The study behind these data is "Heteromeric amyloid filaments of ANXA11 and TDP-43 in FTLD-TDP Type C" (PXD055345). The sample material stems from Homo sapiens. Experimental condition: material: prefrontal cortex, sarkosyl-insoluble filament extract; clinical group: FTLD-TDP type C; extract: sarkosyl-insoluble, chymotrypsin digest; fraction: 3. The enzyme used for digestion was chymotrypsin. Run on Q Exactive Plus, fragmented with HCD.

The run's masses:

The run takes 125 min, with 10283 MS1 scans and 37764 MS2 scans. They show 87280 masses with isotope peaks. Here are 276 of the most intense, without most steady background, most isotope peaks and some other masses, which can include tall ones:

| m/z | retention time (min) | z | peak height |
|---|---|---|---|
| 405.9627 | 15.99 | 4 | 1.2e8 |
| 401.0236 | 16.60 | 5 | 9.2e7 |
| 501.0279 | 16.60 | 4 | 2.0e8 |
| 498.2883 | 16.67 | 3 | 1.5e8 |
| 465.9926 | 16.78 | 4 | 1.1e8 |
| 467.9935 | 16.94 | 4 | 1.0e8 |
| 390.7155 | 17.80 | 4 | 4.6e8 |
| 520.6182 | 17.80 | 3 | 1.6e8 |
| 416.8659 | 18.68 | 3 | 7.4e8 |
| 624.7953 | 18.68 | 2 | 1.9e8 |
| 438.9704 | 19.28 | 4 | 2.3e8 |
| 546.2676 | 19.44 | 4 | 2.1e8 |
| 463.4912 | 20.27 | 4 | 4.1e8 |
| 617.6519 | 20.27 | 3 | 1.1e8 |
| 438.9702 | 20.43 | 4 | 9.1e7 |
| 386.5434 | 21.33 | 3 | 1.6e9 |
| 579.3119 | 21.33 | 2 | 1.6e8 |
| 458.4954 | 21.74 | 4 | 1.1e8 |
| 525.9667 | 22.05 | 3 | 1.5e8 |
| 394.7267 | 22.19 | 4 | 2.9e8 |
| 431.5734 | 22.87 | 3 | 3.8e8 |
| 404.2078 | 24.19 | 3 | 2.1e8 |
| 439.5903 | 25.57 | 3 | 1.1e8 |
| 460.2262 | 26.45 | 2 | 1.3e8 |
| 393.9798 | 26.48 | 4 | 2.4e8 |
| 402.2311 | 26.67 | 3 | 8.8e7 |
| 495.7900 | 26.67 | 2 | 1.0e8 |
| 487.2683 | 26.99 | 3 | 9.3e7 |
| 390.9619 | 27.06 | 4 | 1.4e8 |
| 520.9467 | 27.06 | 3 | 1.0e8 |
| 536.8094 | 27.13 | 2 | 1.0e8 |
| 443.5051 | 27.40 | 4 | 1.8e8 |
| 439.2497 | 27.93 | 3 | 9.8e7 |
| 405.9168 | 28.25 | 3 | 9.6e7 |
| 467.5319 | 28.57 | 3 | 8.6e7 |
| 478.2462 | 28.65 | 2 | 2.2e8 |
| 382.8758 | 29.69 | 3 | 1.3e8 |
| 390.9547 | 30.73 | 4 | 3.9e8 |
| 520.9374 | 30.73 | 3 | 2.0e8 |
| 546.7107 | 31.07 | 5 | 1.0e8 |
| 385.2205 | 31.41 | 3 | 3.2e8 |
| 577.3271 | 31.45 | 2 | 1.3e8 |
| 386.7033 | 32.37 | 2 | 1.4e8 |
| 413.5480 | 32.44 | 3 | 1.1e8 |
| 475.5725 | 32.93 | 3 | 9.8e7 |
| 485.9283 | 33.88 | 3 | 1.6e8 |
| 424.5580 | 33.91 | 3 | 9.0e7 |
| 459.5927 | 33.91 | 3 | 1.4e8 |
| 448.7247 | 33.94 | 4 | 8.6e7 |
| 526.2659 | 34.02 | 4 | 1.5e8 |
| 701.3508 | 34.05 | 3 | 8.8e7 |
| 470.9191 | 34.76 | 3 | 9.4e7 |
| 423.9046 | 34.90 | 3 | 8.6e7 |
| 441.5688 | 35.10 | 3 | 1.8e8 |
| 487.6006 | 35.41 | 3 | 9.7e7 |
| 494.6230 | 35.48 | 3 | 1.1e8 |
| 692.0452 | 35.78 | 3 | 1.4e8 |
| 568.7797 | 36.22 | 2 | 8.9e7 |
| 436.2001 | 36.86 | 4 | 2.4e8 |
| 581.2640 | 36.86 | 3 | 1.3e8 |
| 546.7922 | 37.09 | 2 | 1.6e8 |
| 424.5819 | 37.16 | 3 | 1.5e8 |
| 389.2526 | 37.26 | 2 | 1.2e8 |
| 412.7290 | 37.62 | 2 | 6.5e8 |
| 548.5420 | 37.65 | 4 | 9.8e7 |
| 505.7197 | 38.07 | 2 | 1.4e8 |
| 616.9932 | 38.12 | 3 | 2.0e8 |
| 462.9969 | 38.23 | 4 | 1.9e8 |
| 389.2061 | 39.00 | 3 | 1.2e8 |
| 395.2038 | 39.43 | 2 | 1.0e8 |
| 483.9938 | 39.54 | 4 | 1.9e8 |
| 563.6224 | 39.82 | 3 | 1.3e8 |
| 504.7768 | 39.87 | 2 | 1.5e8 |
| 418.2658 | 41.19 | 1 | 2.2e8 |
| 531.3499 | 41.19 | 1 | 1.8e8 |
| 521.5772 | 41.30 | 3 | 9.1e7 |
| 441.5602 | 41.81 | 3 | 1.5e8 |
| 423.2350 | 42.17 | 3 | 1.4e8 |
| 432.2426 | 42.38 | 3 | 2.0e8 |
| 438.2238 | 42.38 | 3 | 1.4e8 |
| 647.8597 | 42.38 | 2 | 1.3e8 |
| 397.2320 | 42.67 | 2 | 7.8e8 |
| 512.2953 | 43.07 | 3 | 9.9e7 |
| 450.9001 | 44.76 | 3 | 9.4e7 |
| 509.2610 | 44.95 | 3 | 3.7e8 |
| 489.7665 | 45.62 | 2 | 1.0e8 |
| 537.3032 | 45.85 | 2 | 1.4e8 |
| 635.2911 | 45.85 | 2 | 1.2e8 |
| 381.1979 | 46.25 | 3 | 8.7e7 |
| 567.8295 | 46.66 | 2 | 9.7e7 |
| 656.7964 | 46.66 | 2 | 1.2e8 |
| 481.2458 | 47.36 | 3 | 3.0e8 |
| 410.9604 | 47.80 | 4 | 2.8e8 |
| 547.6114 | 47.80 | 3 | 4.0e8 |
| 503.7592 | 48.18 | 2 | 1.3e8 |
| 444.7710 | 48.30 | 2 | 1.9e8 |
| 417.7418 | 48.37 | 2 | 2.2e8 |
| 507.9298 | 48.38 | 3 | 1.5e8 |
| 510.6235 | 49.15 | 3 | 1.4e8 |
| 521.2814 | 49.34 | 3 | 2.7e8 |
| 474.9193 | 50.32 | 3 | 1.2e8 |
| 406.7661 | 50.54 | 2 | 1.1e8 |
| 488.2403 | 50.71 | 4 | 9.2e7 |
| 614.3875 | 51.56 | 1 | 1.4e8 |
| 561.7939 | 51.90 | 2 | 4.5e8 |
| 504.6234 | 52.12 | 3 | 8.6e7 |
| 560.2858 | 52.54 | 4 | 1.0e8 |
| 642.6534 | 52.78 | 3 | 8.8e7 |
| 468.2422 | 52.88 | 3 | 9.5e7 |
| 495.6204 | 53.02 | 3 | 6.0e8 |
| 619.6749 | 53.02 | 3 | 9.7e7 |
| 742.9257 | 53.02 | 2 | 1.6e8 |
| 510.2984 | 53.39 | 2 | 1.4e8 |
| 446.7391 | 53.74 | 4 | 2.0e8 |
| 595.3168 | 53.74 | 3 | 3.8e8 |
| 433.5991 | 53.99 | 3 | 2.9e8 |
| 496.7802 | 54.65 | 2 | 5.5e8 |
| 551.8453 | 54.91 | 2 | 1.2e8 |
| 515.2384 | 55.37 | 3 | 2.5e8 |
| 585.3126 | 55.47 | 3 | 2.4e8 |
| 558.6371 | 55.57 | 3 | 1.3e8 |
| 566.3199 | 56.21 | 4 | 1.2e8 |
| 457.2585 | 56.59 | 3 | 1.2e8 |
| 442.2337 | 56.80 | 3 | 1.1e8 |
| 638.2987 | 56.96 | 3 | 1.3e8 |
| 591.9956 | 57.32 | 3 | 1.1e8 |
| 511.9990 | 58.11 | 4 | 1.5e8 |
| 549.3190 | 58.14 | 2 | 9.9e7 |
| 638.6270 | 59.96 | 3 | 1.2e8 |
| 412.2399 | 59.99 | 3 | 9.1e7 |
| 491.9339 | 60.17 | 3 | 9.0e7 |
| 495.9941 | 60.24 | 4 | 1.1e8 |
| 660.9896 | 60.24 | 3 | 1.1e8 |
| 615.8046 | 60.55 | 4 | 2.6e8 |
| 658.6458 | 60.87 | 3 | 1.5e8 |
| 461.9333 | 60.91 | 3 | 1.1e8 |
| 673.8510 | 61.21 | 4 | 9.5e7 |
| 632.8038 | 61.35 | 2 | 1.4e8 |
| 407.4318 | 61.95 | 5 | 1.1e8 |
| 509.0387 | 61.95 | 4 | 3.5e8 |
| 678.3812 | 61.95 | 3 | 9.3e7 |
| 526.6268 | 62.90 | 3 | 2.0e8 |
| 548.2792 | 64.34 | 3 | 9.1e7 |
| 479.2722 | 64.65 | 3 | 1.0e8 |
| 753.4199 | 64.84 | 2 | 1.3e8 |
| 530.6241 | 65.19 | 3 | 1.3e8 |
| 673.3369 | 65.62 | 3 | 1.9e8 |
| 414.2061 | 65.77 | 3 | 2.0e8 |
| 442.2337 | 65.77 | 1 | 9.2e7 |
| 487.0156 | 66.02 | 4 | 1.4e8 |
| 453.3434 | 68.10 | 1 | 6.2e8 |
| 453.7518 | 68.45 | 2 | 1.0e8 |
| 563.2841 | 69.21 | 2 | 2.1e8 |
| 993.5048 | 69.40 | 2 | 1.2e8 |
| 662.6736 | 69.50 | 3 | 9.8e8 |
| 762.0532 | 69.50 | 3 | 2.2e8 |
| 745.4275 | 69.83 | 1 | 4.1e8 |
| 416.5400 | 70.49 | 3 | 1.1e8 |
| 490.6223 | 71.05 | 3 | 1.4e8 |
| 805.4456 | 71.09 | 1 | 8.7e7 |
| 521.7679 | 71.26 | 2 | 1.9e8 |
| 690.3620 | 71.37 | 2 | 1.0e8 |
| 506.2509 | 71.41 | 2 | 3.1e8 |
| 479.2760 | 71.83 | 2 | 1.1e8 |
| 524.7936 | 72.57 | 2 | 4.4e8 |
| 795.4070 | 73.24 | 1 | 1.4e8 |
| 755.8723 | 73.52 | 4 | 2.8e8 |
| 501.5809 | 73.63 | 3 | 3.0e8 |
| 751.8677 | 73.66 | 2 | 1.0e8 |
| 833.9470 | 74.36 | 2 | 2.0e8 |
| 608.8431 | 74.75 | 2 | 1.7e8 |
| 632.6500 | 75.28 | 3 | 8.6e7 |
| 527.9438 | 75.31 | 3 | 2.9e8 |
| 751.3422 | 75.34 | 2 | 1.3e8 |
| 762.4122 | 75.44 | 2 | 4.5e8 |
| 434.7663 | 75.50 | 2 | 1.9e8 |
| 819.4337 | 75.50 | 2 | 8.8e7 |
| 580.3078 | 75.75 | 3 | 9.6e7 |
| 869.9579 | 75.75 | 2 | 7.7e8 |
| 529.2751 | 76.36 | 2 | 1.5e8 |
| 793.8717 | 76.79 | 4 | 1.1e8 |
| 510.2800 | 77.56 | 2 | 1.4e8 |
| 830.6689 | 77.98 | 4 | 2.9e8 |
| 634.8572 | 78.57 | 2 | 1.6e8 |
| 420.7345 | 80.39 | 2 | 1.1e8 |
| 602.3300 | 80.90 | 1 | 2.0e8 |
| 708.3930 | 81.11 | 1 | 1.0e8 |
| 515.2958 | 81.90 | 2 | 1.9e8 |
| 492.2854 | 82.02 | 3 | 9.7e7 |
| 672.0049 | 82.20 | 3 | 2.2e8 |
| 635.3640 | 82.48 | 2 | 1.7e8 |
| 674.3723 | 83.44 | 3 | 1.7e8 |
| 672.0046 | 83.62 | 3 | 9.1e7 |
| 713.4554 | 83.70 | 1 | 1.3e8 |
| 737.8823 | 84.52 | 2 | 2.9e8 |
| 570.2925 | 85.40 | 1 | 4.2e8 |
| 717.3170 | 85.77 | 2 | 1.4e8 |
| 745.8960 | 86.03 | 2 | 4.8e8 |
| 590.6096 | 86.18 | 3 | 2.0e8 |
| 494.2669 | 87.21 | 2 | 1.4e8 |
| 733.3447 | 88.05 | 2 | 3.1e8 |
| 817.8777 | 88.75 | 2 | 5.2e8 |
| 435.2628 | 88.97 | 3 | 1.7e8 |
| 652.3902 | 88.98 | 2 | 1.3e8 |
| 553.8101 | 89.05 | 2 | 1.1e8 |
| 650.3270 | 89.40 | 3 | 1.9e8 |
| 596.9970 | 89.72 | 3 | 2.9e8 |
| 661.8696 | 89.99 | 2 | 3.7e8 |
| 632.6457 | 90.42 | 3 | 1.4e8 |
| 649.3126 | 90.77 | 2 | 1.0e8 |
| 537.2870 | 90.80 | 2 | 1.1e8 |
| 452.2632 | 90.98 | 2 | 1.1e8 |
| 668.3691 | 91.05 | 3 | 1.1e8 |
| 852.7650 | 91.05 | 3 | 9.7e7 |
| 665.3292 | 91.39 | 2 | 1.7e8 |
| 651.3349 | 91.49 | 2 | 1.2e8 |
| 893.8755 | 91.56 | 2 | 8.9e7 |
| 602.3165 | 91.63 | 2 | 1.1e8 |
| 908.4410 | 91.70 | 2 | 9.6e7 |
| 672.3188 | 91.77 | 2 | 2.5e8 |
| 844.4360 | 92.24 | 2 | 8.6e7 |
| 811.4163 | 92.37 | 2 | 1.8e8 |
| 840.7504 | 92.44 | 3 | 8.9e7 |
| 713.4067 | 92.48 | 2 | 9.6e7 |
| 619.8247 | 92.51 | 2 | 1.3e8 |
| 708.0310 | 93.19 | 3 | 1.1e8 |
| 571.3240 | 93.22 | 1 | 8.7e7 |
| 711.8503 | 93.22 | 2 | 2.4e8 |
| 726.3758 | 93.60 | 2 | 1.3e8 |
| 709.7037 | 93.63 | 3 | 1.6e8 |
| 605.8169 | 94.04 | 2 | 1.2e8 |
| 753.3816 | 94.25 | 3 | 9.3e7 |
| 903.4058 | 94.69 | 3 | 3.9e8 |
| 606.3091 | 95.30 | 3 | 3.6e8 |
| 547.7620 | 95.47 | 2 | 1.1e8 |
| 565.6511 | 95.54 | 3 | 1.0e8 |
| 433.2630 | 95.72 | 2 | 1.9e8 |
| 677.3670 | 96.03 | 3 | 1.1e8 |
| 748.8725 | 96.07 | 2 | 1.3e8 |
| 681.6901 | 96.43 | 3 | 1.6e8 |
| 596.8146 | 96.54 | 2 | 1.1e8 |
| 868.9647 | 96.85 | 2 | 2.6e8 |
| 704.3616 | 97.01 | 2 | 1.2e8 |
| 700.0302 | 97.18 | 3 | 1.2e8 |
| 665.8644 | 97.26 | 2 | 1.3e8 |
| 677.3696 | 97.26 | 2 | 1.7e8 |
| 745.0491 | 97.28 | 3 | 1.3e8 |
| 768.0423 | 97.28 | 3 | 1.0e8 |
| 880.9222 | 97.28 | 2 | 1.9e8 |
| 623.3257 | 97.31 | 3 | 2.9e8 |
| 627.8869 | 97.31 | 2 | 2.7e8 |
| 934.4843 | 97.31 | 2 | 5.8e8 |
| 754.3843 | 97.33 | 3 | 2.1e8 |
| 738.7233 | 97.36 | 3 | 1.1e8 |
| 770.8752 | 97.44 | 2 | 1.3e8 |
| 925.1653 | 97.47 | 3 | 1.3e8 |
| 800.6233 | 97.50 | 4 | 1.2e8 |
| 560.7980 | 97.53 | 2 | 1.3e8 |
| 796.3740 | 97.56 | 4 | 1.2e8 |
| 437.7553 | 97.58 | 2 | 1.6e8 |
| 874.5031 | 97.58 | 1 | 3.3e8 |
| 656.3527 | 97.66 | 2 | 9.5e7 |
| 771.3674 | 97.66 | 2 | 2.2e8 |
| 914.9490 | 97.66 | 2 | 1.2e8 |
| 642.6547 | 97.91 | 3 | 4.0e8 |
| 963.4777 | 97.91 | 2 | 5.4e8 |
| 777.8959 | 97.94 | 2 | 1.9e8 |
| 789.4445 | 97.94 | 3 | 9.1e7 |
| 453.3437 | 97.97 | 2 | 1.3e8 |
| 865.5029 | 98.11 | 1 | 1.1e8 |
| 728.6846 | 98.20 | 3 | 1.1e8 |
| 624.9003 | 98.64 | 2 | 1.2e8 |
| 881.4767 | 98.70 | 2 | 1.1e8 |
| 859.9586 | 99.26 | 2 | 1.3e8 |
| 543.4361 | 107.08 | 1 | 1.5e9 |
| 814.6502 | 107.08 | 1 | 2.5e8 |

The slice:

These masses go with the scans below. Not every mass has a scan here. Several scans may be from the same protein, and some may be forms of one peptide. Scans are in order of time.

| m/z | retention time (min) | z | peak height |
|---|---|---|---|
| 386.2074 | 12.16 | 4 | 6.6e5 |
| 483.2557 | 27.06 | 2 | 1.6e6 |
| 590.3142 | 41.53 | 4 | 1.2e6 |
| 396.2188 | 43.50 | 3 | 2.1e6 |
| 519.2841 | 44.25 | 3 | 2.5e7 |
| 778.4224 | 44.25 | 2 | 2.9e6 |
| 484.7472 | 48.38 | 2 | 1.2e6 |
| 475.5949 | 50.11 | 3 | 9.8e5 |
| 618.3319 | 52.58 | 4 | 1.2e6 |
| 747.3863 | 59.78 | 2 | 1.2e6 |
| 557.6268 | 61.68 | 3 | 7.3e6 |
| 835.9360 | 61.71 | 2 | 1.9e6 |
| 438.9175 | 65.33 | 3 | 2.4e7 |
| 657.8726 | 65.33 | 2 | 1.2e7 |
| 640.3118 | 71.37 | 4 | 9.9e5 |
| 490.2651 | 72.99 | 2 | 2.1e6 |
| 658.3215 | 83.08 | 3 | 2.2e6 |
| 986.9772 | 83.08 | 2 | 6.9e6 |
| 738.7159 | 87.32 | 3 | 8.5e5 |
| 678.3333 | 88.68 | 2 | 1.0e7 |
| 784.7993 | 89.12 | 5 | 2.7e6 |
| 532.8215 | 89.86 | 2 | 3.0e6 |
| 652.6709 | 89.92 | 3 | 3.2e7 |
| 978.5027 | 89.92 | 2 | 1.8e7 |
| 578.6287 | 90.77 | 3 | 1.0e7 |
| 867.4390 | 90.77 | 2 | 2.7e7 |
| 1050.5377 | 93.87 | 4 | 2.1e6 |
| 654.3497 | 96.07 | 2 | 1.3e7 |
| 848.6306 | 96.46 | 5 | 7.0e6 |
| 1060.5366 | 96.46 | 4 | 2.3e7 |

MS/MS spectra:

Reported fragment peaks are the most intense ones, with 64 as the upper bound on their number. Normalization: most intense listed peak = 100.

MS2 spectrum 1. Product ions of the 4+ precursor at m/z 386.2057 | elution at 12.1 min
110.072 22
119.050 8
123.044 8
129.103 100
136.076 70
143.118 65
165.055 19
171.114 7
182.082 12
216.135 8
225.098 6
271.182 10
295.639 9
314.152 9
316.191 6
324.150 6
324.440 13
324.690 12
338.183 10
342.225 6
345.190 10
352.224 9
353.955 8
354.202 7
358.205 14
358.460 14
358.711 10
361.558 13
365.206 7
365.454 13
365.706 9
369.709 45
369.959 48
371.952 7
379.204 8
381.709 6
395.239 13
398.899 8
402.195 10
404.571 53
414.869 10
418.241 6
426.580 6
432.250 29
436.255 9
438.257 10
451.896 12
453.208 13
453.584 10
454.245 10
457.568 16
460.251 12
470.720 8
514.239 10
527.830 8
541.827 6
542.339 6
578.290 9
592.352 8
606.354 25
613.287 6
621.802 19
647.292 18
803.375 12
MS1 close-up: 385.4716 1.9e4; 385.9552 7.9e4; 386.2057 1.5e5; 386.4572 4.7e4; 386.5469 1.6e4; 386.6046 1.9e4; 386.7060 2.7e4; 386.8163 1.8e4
Identified fragments:
110.072	immonium H
136.076	immonium Y
143.118	a2
171.114	b2
182.082	y1
295.639	y4++
314.152	y8+++
324.150	y5++
338.183	y2
402.195	y7++
414.869	y11+++
453.208	y3
457.568	y12+++
470.720	y8++
514.239	y9++
578.290	y10++
613.287	y11-NH3++
621.802	y11++
647.292	y5
803.375	y7
Putative peptide: GLKSKSHGVGHDRY isolated at M+1
Assignment confidence: near certain, 99%

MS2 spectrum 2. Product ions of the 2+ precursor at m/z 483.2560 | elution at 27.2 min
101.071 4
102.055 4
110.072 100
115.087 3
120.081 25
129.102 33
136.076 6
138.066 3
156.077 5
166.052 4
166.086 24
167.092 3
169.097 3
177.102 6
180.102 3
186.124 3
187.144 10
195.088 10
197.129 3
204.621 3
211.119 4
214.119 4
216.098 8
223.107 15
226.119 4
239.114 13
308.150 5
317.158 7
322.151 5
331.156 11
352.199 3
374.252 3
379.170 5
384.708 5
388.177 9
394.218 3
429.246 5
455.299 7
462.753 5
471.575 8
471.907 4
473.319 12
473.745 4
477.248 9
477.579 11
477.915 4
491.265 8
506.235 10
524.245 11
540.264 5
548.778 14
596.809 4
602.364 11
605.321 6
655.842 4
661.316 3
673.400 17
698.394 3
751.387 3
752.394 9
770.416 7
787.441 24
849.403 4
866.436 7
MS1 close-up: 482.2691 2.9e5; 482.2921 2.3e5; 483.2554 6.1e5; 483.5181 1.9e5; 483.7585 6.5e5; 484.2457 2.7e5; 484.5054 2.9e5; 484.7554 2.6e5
Identified fragments:
101.071	immonium Q
120.081	immonium F
166.086	y1
186.124	a2
214.119	b2
223.107	y2
429.246	b4
752.394	y7
849.403	y8-NH3
866.436	y8
Putative peptide: VNKSVSQGF
Assignment confidence: near certain, 99%

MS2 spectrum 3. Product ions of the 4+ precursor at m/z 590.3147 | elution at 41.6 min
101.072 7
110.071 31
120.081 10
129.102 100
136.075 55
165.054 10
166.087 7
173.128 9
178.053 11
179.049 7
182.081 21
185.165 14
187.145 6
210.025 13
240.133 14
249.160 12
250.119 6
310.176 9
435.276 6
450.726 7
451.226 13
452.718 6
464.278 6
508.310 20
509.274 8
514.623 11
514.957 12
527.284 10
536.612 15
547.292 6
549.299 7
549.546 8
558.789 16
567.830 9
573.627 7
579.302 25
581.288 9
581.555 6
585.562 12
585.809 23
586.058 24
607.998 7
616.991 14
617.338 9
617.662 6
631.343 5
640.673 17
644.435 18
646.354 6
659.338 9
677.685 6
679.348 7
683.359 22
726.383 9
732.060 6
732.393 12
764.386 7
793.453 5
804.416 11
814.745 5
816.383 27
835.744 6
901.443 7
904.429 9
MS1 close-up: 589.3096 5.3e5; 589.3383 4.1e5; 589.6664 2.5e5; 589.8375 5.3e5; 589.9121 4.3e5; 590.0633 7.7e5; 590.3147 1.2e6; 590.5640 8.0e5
Identified fragments:
101.072	immonium Q
110.071	immonium H
136.075	immonium Y
182.081	y1
310.176	y2
509.274	y4
514.623	y12+++
514.957	y12+++ isotope
536.612	b13+++
579.302	b14+++
585.562	precursor-H2O++++
585.809	precursor-NH3++++
586.058	precursor-NH3++++ isotope
616.991	b15+++
640.673	b16+++
679.348	b11++
683.359	b17+++
804.416	b13++
816.383	b7
Putative peptide: SRELTNDERKQIHQIAQKY isolated at M+1
Assignment confidence: very likely, 90%

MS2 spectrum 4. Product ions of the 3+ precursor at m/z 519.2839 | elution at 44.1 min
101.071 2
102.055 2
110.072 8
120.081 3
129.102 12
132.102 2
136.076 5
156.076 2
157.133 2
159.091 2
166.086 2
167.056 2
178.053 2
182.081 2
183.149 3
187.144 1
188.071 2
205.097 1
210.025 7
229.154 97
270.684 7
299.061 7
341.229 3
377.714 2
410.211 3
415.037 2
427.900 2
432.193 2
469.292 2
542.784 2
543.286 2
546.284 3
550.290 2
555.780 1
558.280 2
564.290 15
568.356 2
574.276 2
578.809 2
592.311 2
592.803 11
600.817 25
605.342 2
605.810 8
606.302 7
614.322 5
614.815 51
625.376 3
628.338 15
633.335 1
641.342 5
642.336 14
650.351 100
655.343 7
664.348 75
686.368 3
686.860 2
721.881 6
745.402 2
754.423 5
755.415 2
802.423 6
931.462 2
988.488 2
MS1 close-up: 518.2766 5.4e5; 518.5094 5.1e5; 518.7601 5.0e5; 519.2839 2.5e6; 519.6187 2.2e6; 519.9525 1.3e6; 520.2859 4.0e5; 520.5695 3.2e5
Identified fragments:
101.071	immonium Q
102.055	immonium E
132.102	y1
157.133	a2
229.154	y2
341.229	b3
377.714	b7++
469.292	b4
555.780	b10-NH3++
564.290	b10++
568.356	b5
605.810	b11-H2O++
606.302	b11-NH3++
614.815	b11++
625.376	b6
655.343	b12-H2O++
664.348	b12++
686.368	y12++
721.881	y13++
745.402	y6
754.423	b7
802.423	y7
931.462	y8
988.488	y9
Putative peptide: IARQVGEGC(cam)RTVPL
Assignment confidence: near certain, 99%

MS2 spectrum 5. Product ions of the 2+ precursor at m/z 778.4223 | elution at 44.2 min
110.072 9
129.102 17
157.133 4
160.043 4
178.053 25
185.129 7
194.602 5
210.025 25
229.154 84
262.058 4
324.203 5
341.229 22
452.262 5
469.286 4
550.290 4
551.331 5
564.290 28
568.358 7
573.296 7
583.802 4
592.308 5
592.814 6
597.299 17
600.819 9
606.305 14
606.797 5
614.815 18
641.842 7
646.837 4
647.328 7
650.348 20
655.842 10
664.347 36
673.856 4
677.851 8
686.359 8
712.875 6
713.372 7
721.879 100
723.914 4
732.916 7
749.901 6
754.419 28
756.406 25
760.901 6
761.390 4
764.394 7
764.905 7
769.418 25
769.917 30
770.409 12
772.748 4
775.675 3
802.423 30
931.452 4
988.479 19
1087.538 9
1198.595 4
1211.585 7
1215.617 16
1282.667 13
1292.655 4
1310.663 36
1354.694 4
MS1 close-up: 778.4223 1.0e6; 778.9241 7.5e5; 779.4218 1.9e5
Same neutral mass as scan 4, in a different charge state and at about the same time. Recurring here: scan 4's b10++, b11++, b12++, y2, y7, y9, y12++ and y13++.
Identified fragments:
157.133	a2
185.129	b2
229.154	y2
324.203	b3-NH3
341.229	b3
452.262	b4-NH3
469.286	b4
551.331	b5-NH3
564.290	b10++
568.358	b5
606.305	b11-NH3++
614.815	b11++
655.842	b12-NH3++
664.347	b12++
677.851	y12-NH3++
686.359	y12++
712.875	b13++
713.372	y13-NH3++
721.879	y13++
754.419	b7
769.418	precursor-H2O++
769.917	precursor-NH3++
802.423	y7
988.479	y9
1198.595	y11-NH3
1211.585	b11-NH3
1215.617	y11
1310.663	b12-NH3
1354.694	y12-NH3
Putative peptide: IARQVGEGC(cam)RTVPL
Assignment confidence: near certain, 99%

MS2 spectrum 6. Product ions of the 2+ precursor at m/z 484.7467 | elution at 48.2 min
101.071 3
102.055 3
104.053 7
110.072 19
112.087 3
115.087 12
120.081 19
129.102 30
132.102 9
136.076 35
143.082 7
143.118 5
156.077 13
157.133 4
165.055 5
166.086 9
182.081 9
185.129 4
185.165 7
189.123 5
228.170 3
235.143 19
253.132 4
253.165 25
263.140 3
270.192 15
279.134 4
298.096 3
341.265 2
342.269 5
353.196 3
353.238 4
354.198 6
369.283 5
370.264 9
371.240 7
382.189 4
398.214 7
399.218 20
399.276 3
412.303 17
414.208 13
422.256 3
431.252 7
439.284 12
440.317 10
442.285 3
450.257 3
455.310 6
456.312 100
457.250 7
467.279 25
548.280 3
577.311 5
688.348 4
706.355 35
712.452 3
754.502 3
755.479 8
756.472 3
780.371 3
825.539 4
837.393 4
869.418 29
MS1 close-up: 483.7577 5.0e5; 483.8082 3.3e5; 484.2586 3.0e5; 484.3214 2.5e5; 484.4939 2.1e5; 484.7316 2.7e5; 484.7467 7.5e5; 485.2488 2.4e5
Identified fragments:
102.055	immonium E
104.053	immonium M
112.087	immonium R-NH3
132.102	y1
136.076	immonium Y
189.123	y2
235.143	a2
263.140	b2
548.280	b4
577.311	y5
688.348	y6-H2O
706.355	y6
780.371	b6
837.393	b7
869.418	y7
Putative peptide: VYERMTGL
Assignment confidence: near certain, 99%

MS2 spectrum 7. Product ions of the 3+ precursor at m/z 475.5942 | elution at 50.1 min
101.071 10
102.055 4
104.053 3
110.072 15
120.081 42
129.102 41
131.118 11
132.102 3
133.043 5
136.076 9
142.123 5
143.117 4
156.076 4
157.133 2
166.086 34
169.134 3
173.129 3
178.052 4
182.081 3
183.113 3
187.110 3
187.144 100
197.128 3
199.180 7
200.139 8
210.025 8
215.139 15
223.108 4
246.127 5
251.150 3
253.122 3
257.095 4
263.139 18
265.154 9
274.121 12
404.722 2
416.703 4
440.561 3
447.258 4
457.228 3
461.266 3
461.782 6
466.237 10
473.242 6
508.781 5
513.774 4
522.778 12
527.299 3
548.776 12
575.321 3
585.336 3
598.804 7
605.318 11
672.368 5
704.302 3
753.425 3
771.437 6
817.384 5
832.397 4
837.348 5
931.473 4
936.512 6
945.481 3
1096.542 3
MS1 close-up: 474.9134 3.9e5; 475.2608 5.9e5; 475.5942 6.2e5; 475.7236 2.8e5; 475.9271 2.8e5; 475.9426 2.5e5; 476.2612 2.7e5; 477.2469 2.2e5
Identified fragments:
101.071	immonium Q
102.055	immonium E
120.081	immonium F
133.043	immonium C(cam)
166.086	y1
187.144	a2
197.128	y3++
200.139	int. AK
215.139	b2
246.127	int. IC(cam)-CO
265.154	y2
274.121	int. IC(cam)
447.258	y4-NH3
548.776	y9++
575.321	y5-NH3
605.318	y10++
936.512	y8
1096.542	y9
Putative peptide: TIIC(cam)SEKQAKVF isolated at M+1
Assignment confidence: near certain, 99%

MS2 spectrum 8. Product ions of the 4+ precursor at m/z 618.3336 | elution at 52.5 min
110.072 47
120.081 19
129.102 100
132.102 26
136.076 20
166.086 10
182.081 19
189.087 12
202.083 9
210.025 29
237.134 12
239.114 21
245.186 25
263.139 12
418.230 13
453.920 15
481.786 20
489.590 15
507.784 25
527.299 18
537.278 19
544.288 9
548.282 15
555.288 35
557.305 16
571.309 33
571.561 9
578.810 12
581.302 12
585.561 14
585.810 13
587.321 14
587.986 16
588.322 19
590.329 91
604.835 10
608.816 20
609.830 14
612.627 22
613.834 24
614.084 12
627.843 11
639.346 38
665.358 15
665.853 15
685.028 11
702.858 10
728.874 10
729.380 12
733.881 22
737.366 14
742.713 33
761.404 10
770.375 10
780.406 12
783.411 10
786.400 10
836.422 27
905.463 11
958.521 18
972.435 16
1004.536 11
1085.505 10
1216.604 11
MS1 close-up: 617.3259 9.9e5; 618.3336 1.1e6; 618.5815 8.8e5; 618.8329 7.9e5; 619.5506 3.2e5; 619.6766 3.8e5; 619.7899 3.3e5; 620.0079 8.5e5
Identified fragments:
110.072	immonium H
132.102	y1
189.087	b2
237.134	int. VH
239.114	int. TH
245.186	y2
418.230	b4
489.590	y13+++
507.784	y9++
537.278	b5-H2O
555.288	b5
571.309	b11++
587.986	y16+++
588.322	y16+++ isotope
608.816	y11++
613.834	precursor-H2O++++
614.084	precursor-H2O++++ isotope
627.843	b12++
639.346	y18+++
665.358	y12++
685.028	y19+++
728.874	b14++
729.380	b14++ isotope
733.881	y13++
742.713	b21+++
761.404	y21+++
780.406	b22+++
783.411	y14++
958.521	y18++
1004.536	b10
1216.604	y11
Putative peptide: STKTHPGPVVHLSDSPRDEGKLL
Assignment confidence: near certain, 99%

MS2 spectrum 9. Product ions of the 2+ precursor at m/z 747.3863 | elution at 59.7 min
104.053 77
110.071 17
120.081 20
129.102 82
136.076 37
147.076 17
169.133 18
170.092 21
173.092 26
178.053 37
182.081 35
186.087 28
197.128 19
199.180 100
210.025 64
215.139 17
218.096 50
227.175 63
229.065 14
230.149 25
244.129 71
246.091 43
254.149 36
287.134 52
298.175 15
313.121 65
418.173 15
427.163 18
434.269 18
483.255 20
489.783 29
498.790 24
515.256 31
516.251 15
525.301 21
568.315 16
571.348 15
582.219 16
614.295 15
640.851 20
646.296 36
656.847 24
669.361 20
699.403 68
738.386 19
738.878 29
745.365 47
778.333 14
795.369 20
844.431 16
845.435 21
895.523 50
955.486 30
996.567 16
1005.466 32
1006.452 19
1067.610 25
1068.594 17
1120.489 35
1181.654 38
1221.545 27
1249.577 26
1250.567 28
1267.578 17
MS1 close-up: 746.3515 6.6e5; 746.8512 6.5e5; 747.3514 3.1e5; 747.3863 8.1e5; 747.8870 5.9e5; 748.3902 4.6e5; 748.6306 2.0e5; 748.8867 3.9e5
Identified fragments:
104.053	immonium M
136.076	immonium Y
169.133	int. PV-CO
173.092	int. TA
182.081	y1
186.087	int. AN
197.128	int. PV
199.180	a2
215.139	int. LT
218.096	int. NM-CO
227.175	b2
230.149	int. TK
244.129	int. KD
246.091	int. NM
287.134	int. TAN
298.175	int. PVT
313.121	y2
418.173	int. TANM
427.163	y3
483.255	int. PVTAN
489.783	b9-H2O++
498.790	b9++
525.301	b10-H2O++
571.348	b5
582.219	y5-NH3
614.295	int. PVTANM
656.847	b12++
699.403	b6
738.386	precursor-H2O++
738.878	precursor-NH3++
795.369	y7
895.523	b8
996.567	b9
1067.610	b10
1181.654	b11
1249.577	y11-H2O
1250.567	y11-NH3
Putative peptide: ILTKDQPVTANMY
Assignment confidence: near certain, 99%

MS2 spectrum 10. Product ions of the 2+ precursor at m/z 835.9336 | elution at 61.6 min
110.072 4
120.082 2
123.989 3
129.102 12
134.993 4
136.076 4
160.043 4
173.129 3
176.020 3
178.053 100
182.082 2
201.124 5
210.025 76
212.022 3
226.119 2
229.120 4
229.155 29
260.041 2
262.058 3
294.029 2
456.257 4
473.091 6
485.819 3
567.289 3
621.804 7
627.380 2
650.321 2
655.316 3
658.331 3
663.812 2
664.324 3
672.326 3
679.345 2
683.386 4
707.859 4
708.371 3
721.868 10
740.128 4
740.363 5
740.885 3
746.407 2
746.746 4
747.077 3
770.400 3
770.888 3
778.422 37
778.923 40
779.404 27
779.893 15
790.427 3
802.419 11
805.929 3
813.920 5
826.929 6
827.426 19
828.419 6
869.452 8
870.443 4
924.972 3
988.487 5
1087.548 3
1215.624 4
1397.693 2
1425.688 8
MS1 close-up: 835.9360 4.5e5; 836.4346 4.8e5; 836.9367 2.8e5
Against scan 5, this peptide measures about 115.02 Da heavier. Shared peaks include scan 5's y2, y7, y9 and y11. Shifted by that mass, divided by the ion's charge: scan 5's b3 to 456.257 (b4 here), b5 to 683.386 (b6 here), b7 to 869.452 (b8 here), b10++ to 621.804 (b11++ here), b11++ to 672.326 (b12++ here).
Identified fragments:
201.124	a2
229.120	b2
229.155	y2
456.257	b4
567.289	b5-NH3
621.804	b11++
663.812	b12-NH3++
672.326	b12++
683.386	b6
721.868	b13++
770.400	b14++
778.422	y14++
778.923	y14++ isotope
802.419	y7
826.929	precursor-H2O++
827.426	precursor-NH3++
869.452	b8
988.487	y9
1087.548	y10
1215.624	y11
1425.688	b13-NH3
Putative peptide: DIARQVGEGC(cam)RTVPL
Assignment confidence: near certain, 99%

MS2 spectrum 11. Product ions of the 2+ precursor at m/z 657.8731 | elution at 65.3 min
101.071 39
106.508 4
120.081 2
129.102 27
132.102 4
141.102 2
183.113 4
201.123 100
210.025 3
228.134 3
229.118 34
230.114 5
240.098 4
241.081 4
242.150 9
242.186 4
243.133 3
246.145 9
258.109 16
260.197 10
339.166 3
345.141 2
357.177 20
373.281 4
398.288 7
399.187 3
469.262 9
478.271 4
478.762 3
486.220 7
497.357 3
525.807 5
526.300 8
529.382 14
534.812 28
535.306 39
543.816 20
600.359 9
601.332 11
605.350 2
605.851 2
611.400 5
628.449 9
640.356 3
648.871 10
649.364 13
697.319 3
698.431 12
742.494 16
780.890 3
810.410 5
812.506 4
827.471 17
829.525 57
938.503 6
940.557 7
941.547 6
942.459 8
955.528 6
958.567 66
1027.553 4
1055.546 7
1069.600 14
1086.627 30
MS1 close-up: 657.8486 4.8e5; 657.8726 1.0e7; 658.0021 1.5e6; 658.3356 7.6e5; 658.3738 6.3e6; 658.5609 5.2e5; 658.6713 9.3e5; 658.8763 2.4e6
Identified fragments:
101.071	immonium Q
132.102	y1
201.123	a2
229.118	b2
230.114	int. QE-CO
240.098	int. QE-H2O
242.150	int. LQ
242.186	y2-H2O
258.109	int. QE
260.197	y2
339.166	b3-H2O
345.141	int. QES
357.177	b3
373.281	y3
398.288	int. RLK
486.220	b4
497.357	int. VRLK
529.382	y4
534.812	y9-H2O++
535.306	y9-NH3++
543.816	y9++
600.359	y10++
628.449	y5
648.871	precursor-H2O++
649.364	precursor-NH3++
742.494	y6
812.506	y7-NH3
829.525	y7
940.557	y8-H2O
941.547	y8-NH3
942.459	b8
958.567	y8
1027.553	a9
1055.546	b9
1069.600	y9-NH3
1086.627	y9
Putative peptide: DLQESNVRLKL
Assignment confidence: near certain, 99%

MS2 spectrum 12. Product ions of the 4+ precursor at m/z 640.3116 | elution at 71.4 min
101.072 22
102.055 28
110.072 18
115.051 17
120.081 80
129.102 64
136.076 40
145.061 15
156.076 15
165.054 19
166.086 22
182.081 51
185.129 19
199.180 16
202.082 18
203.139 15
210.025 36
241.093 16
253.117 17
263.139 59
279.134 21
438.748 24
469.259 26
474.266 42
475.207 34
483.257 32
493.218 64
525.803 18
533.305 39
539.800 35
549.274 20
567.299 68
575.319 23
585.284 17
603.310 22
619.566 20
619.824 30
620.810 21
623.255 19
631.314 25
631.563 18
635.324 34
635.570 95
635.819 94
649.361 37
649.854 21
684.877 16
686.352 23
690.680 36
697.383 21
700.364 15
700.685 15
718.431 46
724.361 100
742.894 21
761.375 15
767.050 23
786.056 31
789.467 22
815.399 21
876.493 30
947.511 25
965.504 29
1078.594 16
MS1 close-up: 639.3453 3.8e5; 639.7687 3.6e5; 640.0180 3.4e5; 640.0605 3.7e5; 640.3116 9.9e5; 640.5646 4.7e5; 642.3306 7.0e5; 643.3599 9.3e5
Identified fragments:
101.072	immonium Q
102.055	immonium E
115.051	b2
120.081	immonium F
202.082	b3
241.093	b4-H2O
438.748	y9++
474.266	y10++
533.305	y5
567.299	y12++
603.310	y17+++
635.570	precursor-H2O++++
635.819	precursor-H2O++++ isotope
690.680	y19+++
697.383	y14++
718.431	y7
724.361	y20+++
767.050	y21+++
786.056	y22+++
789.467	y8
876.493	y9
Putative peptide: GGSGQTFDREELFGEASAGKASRSL isolated at M+1
Assignment confidence: near certain, 98%

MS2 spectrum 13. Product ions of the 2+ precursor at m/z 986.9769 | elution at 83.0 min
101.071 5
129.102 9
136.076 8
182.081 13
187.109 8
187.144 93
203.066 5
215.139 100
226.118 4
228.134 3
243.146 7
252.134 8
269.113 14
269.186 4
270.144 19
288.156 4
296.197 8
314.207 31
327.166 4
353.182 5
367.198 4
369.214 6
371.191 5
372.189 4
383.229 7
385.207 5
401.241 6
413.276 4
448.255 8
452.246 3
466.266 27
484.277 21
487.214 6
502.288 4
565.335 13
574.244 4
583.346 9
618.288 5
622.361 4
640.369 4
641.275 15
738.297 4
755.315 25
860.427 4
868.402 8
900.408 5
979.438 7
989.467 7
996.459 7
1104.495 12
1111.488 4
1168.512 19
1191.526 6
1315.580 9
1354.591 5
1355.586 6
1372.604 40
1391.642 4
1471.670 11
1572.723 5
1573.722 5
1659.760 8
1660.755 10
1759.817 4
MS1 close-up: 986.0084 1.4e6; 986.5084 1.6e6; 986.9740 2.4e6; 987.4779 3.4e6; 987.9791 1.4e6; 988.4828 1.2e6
Identified fragments:
101.071	immonium Q
136.076	immonium Y
182.081	y1
187.109	int. VS
187.144	a2
203.066	int. DS
215.139	b2
228.134	int. IN
243.146	int. NK
269.113	y2
270.144	int. VST-H2O
288.156	int. VST
296.197	b3-H2O
314.207	b3
372.189	int. NKE
383.229	b4-H2O
401.241	b4
484.277	b5-H2O
487.214	int. NKED
502.288	b5
583.346	b6-H2O
640.369	b7-H2O
641.275	y5
738.297	y6-NH3
755.315	y6
868.402	y7
979.438	y8-NH3
996.459	y8
1111.488	y9
1168.512	y10
1315.580	y11
1354.591	y12-H2O
1355.586	y12-NH3
1372.604	y12
1471.670	y13
1572.723	y14
1573.722	y14 isotope
1659.760	y15
1660.755	y15 isotope
Putative peptide: TIVSTVGFGDQINKEDSY
Assignment confidence: near certain, 99%

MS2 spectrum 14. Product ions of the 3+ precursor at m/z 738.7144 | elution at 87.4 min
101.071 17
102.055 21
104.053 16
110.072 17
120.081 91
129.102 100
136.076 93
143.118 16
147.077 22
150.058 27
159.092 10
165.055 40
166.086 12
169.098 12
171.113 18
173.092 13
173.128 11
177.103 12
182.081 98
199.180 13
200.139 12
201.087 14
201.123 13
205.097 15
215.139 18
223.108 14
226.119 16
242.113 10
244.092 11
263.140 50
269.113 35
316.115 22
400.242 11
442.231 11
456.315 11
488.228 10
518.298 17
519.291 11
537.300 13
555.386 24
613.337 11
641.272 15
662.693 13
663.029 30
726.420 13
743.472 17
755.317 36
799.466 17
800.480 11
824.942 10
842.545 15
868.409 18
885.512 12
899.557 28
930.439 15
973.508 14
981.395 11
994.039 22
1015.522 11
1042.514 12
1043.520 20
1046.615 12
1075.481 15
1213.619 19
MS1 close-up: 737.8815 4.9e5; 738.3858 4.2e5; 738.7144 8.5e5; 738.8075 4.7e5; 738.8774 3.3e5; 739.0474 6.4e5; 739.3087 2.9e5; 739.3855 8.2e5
Relative to scan 13, this peptide measures about 241.18 Da heavier. Recurring here: scan 13's y1, y2, y5, y6 and y7. Shifted by that mass: scan 13's b2 to 456.315 (b4 here), b3 to 555.386 (b5 here), b5 to 743.472 (b7 here).
Identified fragments:
101.071	immonium Q
102.055	immonium E
120.081	immonium F
136.076	immonium Y
182.081	y1
269.113	y2
456.315	b4
555.386	b5
641.272	y5
743.472	b7
755.317	y6
842.545	b8
868.409	y7
899.557	b9
973.508	b18++
1043.520	y19++
1046.615	b10
Putative peptide: KLTIVSTVGFGDQINKEDSY
Assignment confidence: near certain, 99%

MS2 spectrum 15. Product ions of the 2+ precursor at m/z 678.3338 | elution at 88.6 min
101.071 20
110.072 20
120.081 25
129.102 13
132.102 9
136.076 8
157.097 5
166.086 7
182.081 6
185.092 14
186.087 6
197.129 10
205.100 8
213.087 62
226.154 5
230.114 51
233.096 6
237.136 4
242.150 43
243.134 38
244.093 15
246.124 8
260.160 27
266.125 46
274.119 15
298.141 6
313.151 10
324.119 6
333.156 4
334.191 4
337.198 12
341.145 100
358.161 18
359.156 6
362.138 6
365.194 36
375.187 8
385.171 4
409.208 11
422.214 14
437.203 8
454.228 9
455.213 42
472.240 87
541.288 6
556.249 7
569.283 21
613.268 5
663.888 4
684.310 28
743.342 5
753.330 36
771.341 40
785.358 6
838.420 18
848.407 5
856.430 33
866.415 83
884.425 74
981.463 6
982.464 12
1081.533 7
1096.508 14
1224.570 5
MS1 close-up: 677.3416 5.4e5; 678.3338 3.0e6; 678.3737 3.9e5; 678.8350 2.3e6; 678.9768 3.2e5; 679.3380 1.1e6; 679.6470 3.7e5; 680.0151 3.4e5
Identified fragments:
101.071	a2
110.072	immonium H
120.081	immonium F
129.102	int. VG-CO
132.102	y1
157.097	int. VG
185.092	int. PD-CO
213.087	int. PD
237.136	int. HV
242.150	y2-H2O
243.134	y2-NH3
244.093	int. DQ
260.160	y2
266.125	b3
337.198	a4
341.145	int. PDQ
358.161	y3-NH3
365.194	b4
375.187	y3
422.214	b5
454.228	y4-H2O
455.213	y4-NH3
472.240	y4
541.288	a6
569.283	b6
684.310	b7
743.342	a8
753.330	b8-H2O
771.341	b8
856.430	a9
866.415	b9-H2O
884.425	b9
1096.508	b11
1224.570	b12
Putative peptide: AGHVGFDSLPDQL
Assignment confidence: near certain, 99%

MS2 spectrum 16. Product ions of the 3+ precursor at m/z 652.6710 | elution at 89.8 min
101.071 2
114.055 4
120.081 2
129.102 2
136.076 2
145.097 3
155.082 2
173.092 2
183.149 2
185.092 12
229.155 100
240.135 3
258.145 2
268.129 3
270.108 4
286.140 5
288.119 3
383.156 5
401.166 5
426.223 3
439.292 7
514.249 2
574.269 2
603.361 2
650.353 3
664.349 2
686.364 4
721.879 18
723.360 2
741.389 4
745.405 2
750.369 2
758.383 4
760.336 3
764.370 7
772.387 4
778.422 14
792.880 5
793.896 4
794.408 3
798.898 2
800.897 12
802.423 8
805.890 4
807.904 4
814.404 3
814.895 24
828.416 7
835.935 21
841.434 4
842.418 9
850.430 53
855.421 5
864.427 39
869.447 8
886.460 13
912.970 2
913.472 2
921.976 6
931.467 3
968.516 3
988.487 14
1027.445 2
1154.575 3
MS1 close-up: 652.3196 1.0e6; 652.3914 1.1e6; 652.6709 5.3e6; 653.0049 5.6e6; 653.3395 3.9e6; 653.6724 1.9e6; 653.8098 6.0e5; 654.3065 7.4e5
Relative to scan 10, the neutral mass is about 285.14 Da heavier. Shared peaks include scan 10's y2, y7, y9 and y14++. Shifted by that mass, divided by the ion's charge: scan 10's b2 to 514.249 (b5 here), b4 to 741.389 (b7 here), b6 to 968.516 (b9 here), b8 to 1154.575 (b11 here), b11++ to 764.370 (b14++ here).
Identified fragments:
101.071	immonium Q
114.055	b1
145.097	int. AT-CO
155.082	int. AT-H2O
173.092	int. AT
185.092	b2
229.155	y2
258.145	a3
268.129	b3-H2O
270.108	int. ATD-H2O
286.140	b3
288.119	int. ATD
383.156	b4-H2O
401.166	b4
426.223	b8-H2O++
514.249	b5
686.364	y12++
721.879	y13++
741.389	b7
745.405	y6
764.370	b14++
778.422	y14++
802.423	y7
805.890	b15-H2O++
814.895	b15++
835.935	y15++
855.421	b16-H2O++
864.427	b16++
869.447	b8
886.460	y16++
921.976	y17++
931.467	y8
968.516	b9
988.487	y9
1154.575	b11
Putative peptide: (ac)-AATDIARQVGEGC(cam)RTVPL
Assignment confidence: near certain, 99%

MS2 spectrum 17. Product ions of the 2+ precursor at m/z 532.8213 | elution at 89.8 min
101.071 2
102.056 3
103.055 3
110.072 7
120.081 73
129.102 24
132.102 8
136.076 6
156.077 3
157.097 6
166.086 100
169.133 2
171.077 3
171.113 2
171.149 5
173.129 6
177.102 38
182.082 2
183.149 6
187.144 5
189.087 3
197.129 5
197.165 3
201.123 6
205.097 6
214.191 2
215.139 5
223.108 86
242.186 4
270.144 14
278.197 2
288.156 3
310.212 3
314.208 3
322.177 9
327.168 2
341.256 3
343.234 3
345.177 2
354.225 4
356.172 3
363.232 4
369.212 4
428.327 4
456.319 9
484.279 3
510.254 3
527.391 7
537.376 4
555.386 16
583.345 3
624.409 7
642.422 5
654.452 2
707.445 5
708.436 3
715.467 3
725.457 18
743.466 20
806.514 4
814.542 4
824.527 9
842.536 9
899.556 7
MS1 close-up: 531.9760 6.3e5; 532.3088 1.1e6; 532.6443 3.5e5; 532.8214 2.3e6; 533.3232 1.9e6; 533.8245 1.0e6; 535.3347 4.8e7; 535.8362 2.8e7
Compared with scan 14, the neutral mass is about 1149.49 Da lighter. Shared peaks include that scan's b4, b5, b7, b8 and b9.
Identified fragments:
120.081	immonium F
129.102	int. VG-CO
157.097	int. VG
166.086	y1
171.077	int. ST-H2O
173.129	int. TV-CO
187.144	int. LT-CO
189.087	int. ST
197.129	int. LT-H2O
201.123	int. TV
205.097	y2-H2O
214.191	a2
215.139	int. LT
223.108	y2
242.186	b2
270.144	int. VST-H2O
278.197	b5++
288.156	int. VST
314.208	int. TIV
322.177	y3
343.234	b3
345.177	int. STVG
363.232	b7-H2O++
456.319	b4
510.254	y5
527.391	a5
537.376	b5-H2O
555.386	b5
624.409	b6-H2O
642.422	b6
715.467	a7
725.457	b7-H2O
743.466	b7
814.542	a8
824.527	b8-H2O
842.536	b8
899.556	b9
Putative peptide: KLTIVSTVGF
Assignment confidence: near certain, 99%

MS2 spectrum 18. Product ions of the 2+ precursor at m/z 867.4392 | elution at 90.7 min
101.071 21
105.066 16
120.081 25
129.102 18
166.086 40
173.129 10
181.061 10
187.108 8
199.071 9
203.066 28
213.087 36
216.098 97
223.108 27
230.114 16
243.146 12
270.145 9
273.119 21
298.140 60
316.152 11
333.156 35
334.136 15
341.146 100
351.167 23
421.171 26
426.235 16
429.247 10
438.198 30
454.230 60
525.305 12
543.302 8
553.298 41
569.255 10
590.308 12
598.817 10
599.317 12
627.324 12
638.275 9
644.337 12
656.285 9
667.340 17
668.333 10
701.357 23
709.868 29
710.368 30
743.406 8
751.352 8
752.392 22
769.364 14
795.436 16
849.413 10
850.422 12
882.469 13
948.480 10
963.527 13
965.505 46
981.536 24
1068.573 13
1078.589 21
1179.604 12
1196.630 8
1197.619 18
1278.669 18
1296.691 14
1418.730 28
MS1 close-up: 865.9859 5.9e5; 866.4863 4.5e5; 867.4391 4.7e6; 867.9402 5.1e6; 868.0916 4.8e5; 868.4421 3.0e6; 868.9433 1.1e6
Relative to scan 2, the neutral mass is about 768.37 Da heavier. Shared peaks include scan 2's y1, y2 and y7. Shifted by that mass: scan 2's b4 to 1197.619 (b11 here).
Identified fragments:
101.071	immonium Q
120.081	immonium F
166.086	y1
187.108	int. SV
203.066	b2
213.087	int. PD
216.098	int. SQ
223.108	y2
243.146	int. NK
273.119	int. SQG
298.140	b3-H2O
316.152	b3
333.156	y3-H2O
334.136	y3-NH3
341.146	int. PDQ
351.167	y3
421.171	y4-NH3
429.247	int. VNKS
438.198	y4
454.230	int. LPDQ
553.298	int. PDQLV
590.308	b11-H2O++
638.275	b6-H2O
656.285	b6
667.340	int. PDQLVN
701.357	y13-NH3++
709.868	y13++
710.368	y13++ isotope
752.392	y7
849.413	y8-NH3
948.480	y9-NH3
965.505	y9
1078.589	y10
1179.604	b11-H2O
1197.619	b11
1278.669	b12-H2O
1296.691	b12
1418.730	y13
Putative peptide: DSLPDQLVNKSVSQGF
Assignment confidence: near certain, 99%

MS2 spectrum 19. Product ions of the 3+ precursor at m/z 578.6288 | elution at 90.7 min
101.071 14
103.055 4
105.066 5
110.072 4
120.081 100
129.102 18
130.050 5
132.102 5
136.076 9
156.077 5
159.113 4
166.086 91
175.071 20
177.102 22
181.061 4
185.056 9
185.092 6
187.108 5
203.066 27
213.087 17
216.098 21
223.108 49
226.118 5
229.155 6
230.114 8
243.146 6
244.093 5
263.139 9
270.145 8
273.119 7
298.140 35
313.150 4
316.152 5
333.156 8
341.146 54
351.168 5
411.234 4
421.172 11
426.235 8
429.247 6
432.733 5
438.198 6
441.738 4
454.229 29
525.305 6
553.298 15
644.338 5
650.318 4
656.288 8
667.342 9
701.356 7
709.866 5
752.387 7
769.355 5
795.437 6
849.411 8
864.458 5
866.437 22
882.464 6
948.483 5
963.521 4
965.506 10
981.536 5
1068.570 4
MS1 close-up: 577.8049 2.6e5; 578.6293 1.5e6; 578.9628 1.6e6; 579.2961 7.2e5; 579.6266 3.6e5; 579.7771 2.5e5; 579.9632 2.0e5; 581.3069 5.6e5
Same neutral mass as scan 18, at another charge and at about the same time. The peaks in common include scan 18's b6, y1, y2, y3, y4, y7, y9 and y13++.
Identified fragments:
101.071	immonium Q
120.081	immonium F
159.113	int. SV-CO
166.086	y1
175.071	a2
185.056	b2-H2O
185.092	int. PD-CO
187.108	int. SV
203.066	b2
213.087	int. PD
216.098	int. SQ
223.108	y2
243.146	int. NK
244.093	int. DQ
273.119	int. SQG
298.140	b3-H2O
316.152	b3
333.156	y3-H2O
341.146	int. PDQ
351.168	y3
421.172	y4-NH3
429.247	int. VNKS
438.198	y4
454.229	int. LPDQ
553.298	int. PDQLV
656.288	b6
667.342	int. PDQLVN
701.356	y13-NH3++
709.866	y13++
752.387	y7
849.411	y8-NH3
866.437	y8
948.483	y9-NH3
965.506	y9
Putative peptide: DSLPDQLVNKSVSQGF
Assignment confidence: near certain, 99%

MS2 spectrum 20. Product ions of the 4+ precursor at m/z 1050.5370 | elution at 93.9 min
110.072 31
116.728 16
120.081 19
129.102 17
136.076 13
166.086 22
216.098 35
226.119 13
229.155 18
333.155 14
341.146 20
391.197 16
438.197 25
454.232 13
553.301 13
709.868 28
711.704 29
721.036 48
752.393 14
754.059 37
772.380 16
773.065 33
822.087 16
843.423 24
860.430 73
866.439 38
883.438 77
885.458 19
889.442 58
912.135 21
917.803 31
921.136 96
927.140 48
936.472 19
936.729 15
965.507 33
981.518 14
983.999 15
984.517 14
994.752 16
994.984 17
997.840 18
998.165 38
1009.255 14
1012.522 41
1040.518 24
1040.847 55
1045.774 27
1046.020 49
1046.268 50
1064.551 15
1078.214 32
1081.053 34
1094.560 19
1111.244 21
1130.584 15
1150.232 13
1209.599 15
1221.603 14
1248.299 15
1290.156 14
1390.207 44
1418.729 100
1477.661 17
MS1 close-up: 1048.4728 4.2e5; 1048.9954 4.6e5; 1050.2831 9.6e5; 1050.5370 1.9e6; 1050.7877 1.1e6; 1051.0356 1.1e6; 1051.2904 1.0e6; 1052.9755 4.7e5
Identified fragments:
110.072	immonium H
120.081	immonium F
166.086	y1
216.098	int. SQ
226.119	b3-H2O
333.155	y3-H2O
341.146	b4-H2O
438.197	y4
454.232	b5-H2O
553.301	int. PDQLV
709.868	y13++
721.036	b21+++
752.393	y7
754.059	b22+++
773.065	b23+++
822.087	b24+++
843.423	b16++
860.430	b25+++
866.439	y8
883.438	b17-NH3++
889.442	b26+++
927.140	b27+++
965.507	y9
997.840	b29+++
1012.522	b20++
1040.518	b30+++
1040.847	b30+++ isotope
1045.774	precursor-NH3++++
1046.020	precursor-NH3++++ isotope
1046.268	precursor-NH3++++ 2nd isotope
1078.214	b31+++
1081.053	b21++
1094.560	b11-H2O
1111.244	b32+++
1130.584	b22++
1290.156	b25++
1390.207	b27++
1418.729	y13
Putative peptide: AATDIARQVGEGC(cam)RTVPLAGHVGFDSLPDQLVNKSVSQGF isolated at M+2
Assignment confidence: very likely, 90%

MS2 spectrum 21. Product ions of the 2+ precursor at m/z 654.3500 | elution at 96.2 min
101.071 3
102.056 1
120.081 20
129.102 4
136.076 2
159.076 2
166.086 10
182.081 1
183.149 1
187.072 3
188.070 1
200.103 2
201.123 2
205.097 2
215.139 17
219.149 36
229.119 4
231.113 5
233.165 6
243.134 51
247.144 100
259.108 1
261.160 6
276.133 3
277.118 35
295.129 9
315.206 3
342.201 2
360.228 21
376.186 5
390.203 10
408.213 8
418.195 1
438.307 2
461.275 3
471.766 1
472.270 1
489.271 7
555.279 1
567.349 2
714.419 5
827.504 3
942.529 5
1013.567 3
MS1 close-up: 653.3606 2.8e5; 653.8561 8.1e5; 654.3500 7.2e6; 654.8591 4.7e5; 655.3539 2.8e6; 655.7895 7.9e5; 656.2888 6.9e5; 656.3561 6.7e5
Identified fragments:
102.056	immonium E
120.081	immonium F
166.086	y1
277.118	y2-H2O
295.129	y2
438.307	b4
471.766	b8++
472.270	b8++ isotope
567.349	b5
714.419	b6
827.504	b7
942.529	b8
1013.567	b9
Putative peptide: KPIVEFIDAQ(deam)F
Assignment confidence: very likely, 85%

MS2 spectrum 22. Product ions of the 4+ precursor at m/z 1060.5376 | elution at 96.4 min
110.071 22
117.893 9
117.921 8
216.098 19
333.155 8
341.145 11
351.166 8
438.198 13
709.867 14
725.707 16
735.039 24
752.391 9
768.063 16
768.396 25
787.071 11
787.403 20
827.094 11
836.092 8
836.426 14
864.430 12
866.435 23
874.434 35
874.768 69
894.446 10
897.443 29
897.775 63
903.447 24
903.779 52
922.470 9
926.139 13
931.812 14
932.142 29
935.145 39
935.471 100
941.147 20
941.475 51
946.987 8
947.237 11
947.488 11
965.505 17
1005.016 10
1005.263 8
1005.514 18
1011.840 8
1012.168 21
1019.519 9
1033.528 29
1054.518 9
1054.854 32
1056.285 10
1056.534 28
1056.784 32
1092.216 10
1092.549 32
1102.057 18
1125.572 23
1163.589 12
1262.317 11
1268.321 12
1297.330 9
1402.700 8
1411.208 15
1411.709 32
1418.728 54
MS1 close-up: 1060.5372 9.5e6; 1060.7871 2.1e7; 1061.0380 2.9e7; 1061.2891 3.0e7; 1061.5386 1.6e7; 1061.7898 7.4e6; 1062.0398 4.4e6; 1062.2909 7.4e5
Compared with scan 19, this peptide measures about 2505.26 Da heavier. Shared peaks include scan 19's y3, y4, y7, y8, y9 and y13++.
Identified fragments:
110.071	immonium H
333.155	y3-H2O
341.145	int. PDQ
351.166	y3
438.198	y4
709.867	y13++
735.039	b21+++
752.391	y7
768.063	b22+++
768.396	b22+++ isotope
787.071	b23+++
787.403	b23+++ isotope
836.092	b24+++
836.426	b24+++ isotope
864.430	b16++
866.435	y8
874.434	b25+++
874.768	b25+++ isotope
903.447	b26+++
903.779	b26+++ isotope
941.147	b27+++
941.475	b27+++ isotope
947.488	y9-H2O
965.505	y9
1005.016	b19++
1005.514	b19++ isotope
1011.840	b29+++
1012.168	b29+++ isotope
1033.528	b20++
1054.518	b30+++
1054.854	b30+++ isotope
1056.285	precursor-NH3++++
1056.534	precursor-NH3++++ isotope
1056.784	precursor-NH3++++ 2nd isotope
1092.216	b31+++
1092.549	b31+++ isotope
1102.057	b21++
1402.700	b27-NH3++
1411.208	b27++
1411.709	b27++ isotope
1418.728	y13
Putative peptide: (ac)-AATDIARQVGEGC(cam)RTVPLAGHVGFDSLPDQLVNKSVSQGF
Assignment confidence: very likely, 90%

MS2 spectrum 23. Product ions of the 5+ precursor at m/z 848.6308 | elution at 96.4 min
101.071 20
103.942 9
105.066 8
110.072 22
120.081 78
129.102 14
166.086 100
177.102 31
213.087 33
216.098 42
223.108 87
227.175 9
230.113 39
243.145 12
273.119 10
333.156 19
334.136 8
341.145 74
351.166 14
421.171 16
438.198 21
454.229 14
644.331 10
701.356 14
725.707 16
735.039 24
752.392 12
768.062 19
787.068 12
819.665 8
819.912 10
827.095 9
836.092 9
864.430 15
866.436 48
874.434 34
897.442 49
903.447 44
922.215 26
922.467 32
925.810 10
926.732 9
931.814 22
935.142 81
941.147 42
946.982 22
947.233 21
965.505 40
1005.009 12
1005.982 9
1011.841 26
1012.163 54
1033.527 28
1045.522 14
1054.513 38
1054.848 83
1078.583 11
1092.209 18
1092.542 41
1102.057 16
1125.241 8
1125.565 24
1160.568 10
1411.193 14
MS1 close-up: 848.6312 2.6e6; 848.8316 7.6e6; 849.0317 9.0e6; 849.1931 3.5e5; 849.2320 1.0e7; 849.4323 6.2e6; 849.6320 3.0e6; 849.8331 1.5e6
Same neutral mass as scan 22, at another charge and at about the same time. The peaks in common include scan 22's b29+++, b30+++, b31+++, y3, y4, y7, y8 and y9.
Identified fragments:
101.071	immonium Q
110.072	immonium H
120.081	immonium F
166.086	y1
213.087	int. PD
216.098	int. SQ
223.108	y2
243.145	int. NK
273.119	int. SQG
333.156	y3-H2O
334.136	y3-NH3
341.145	int. PDQ
351.166	y3
421.171	y4-NH3
438.198	y4
454.229	int. LPDQ
701.356	y13-NH3++
735.039	b21+++
752.392	y7
768.062	b22+++
787.068	b23+++
836.092	b24+++
864.430	b16++
866.436	y8
874.434	b25+++
903.447	b26+++
941.147	b27+++
965.505	y9
1005.009	b19++
1011.841	b29+++
1033.527	b20++
1054.513	b30+++
1054.848	b30+++ isotope
1078.583	y10
1092.209	b31+++
1092.542	b31+++ isotope
1102.057	b21++
1125.241	b32+++
1411.193	b27++
Putative peptide: (ac)-AATDIARQVGEGC(cam)RTVPLAGHVGFDSLPDQLVNKSVSQGF
Assignment confidence: very likely, 90%

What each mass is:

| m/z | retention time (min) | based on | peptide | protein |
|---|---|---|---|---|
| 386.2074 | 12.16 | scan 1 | GLKSKSHGVGHDRY isolated at M+1 | NKRF |
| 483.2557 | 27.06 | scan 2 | VNKSVSQGF | SEPTIN6 |
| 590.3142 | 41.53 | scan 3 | SRELTNDERKQIHQIAQKY isolated at M+1 | NKRF |
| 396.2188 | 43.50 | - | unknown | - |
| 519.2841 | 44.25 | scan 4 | IARQVGEGC(cam)RTVPL | SEPTIN6 |
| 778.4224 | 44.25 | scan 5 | IARQVGEGC(cam)RTVPL | SEPTIN6 |
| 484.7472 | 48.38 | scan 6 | VYERMTGL | NKRF |
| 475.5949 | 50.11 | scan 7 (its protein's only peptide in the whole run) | TIIC(cam)SEKQAKVF isolated at M+1 | STXBP5L (rests on one peptide) |
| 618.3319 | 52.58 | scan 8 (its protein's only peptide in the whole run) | STKTHPGPVVHLSDSPRDEGKLL | STXBP5L (rests on one peptide) |
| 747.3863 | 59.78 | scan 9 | ILTKDQPVTANMY | NKRF |
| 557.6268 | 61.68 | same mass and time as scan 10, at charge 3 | DIARQVGEGC(cam)RTVPL | SEPTIN6 |
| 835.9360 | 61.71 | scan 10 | DIARQVGEGC(cam)RTVPL | SEPTIN6 |
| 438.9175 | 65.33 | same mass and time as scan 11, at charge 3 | DLQESNVRLKL | SEPTIN6 |
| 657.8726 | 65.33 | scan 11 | DLQESNVRLKL | SEPTIN6 |
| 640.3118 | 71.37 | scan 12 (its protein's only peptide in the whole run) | GGSGQTFDREELFGEASAGKASRSL isolated at M+1 | STXBP5L (rests on one peptide) |
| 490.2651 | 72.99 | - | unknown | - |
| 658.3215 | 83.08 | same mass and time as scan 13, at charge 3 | TIVSTVGFGDQINKEDSY | SEPTIN6 |
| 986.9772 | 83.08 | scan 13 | TIVSTVGFGDQINKEDSY | SEPTIN6 |
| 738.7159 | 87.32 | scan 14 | KLTIVSTVGFGDQINKEDSY | SEPTIN6 |
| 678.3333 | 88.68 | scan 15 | AGHVGFDSLPDQL | SEPTIN6 |
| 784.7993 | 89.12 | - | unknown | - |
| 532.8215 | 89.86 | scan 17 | KLTIVSTVGF | SEPTIN6 |
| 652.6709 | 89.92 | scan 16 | (ac)-AATDIARQVGEGC(cam)RTVPL | SEPTIN6 |
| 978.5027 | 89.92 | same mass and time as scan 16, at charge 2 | (ac)-AATDIARQVGEGC(cam)RTVPL | SEPTIN6 |
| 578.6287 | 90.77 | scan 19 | DSLPDQLVNKSVSQGF | SEPTIN6 |
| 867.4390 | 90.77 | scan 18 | DSLPDQLVNKSVSQGF | SEPTIN6 |
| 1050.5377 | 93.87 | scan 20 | AATDIARQVGEGC(cam)RTVPLAGHVGFDSLPDQLVNKSVSQGF isolated at M+2 | SEPTIN6 |
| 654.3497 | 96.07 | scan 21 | KPIVEFIDAQ(deam)F | SEPTIN6 |
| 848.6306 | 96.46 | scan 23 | (ac)-AATDIARQVGEGC(cam)RTVPLAGHVGFDSLPDQLVNKSVSQGF | SEPTIN6 |
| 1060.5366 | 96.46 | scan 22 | (ac)-AATDIARQVGEGC(cam)RTVPLAGHVGFDSLPDQLVNKSVSQGF | SEPTIN6 |

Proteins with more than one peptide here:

- Scans 1, 3, 6 and 9: 4 peptides of NF-kappa-B-repressing factor (NKRF, O15226). These scans cover residues 121-133, 469-476 and 625-657 of its 690 residues.
- Scans 2, 4, 5, 10, 11, 13, 14, 15, 16, 17, 18, 19, 20, 21, 22 and 23: 12 peptides of Septin-6 (SEPTIN6, Q14141). These scans cover residues 2-41 and 87-126 of its 434 residues.
- Scans 7, 8 and 12: 3 peptides of Syntaxin-binding protein 5-like (STXBP5L, Q9Y2K9). These scans cover residues 203-225, 950-961 and 1088-1112 of its 1186 residues.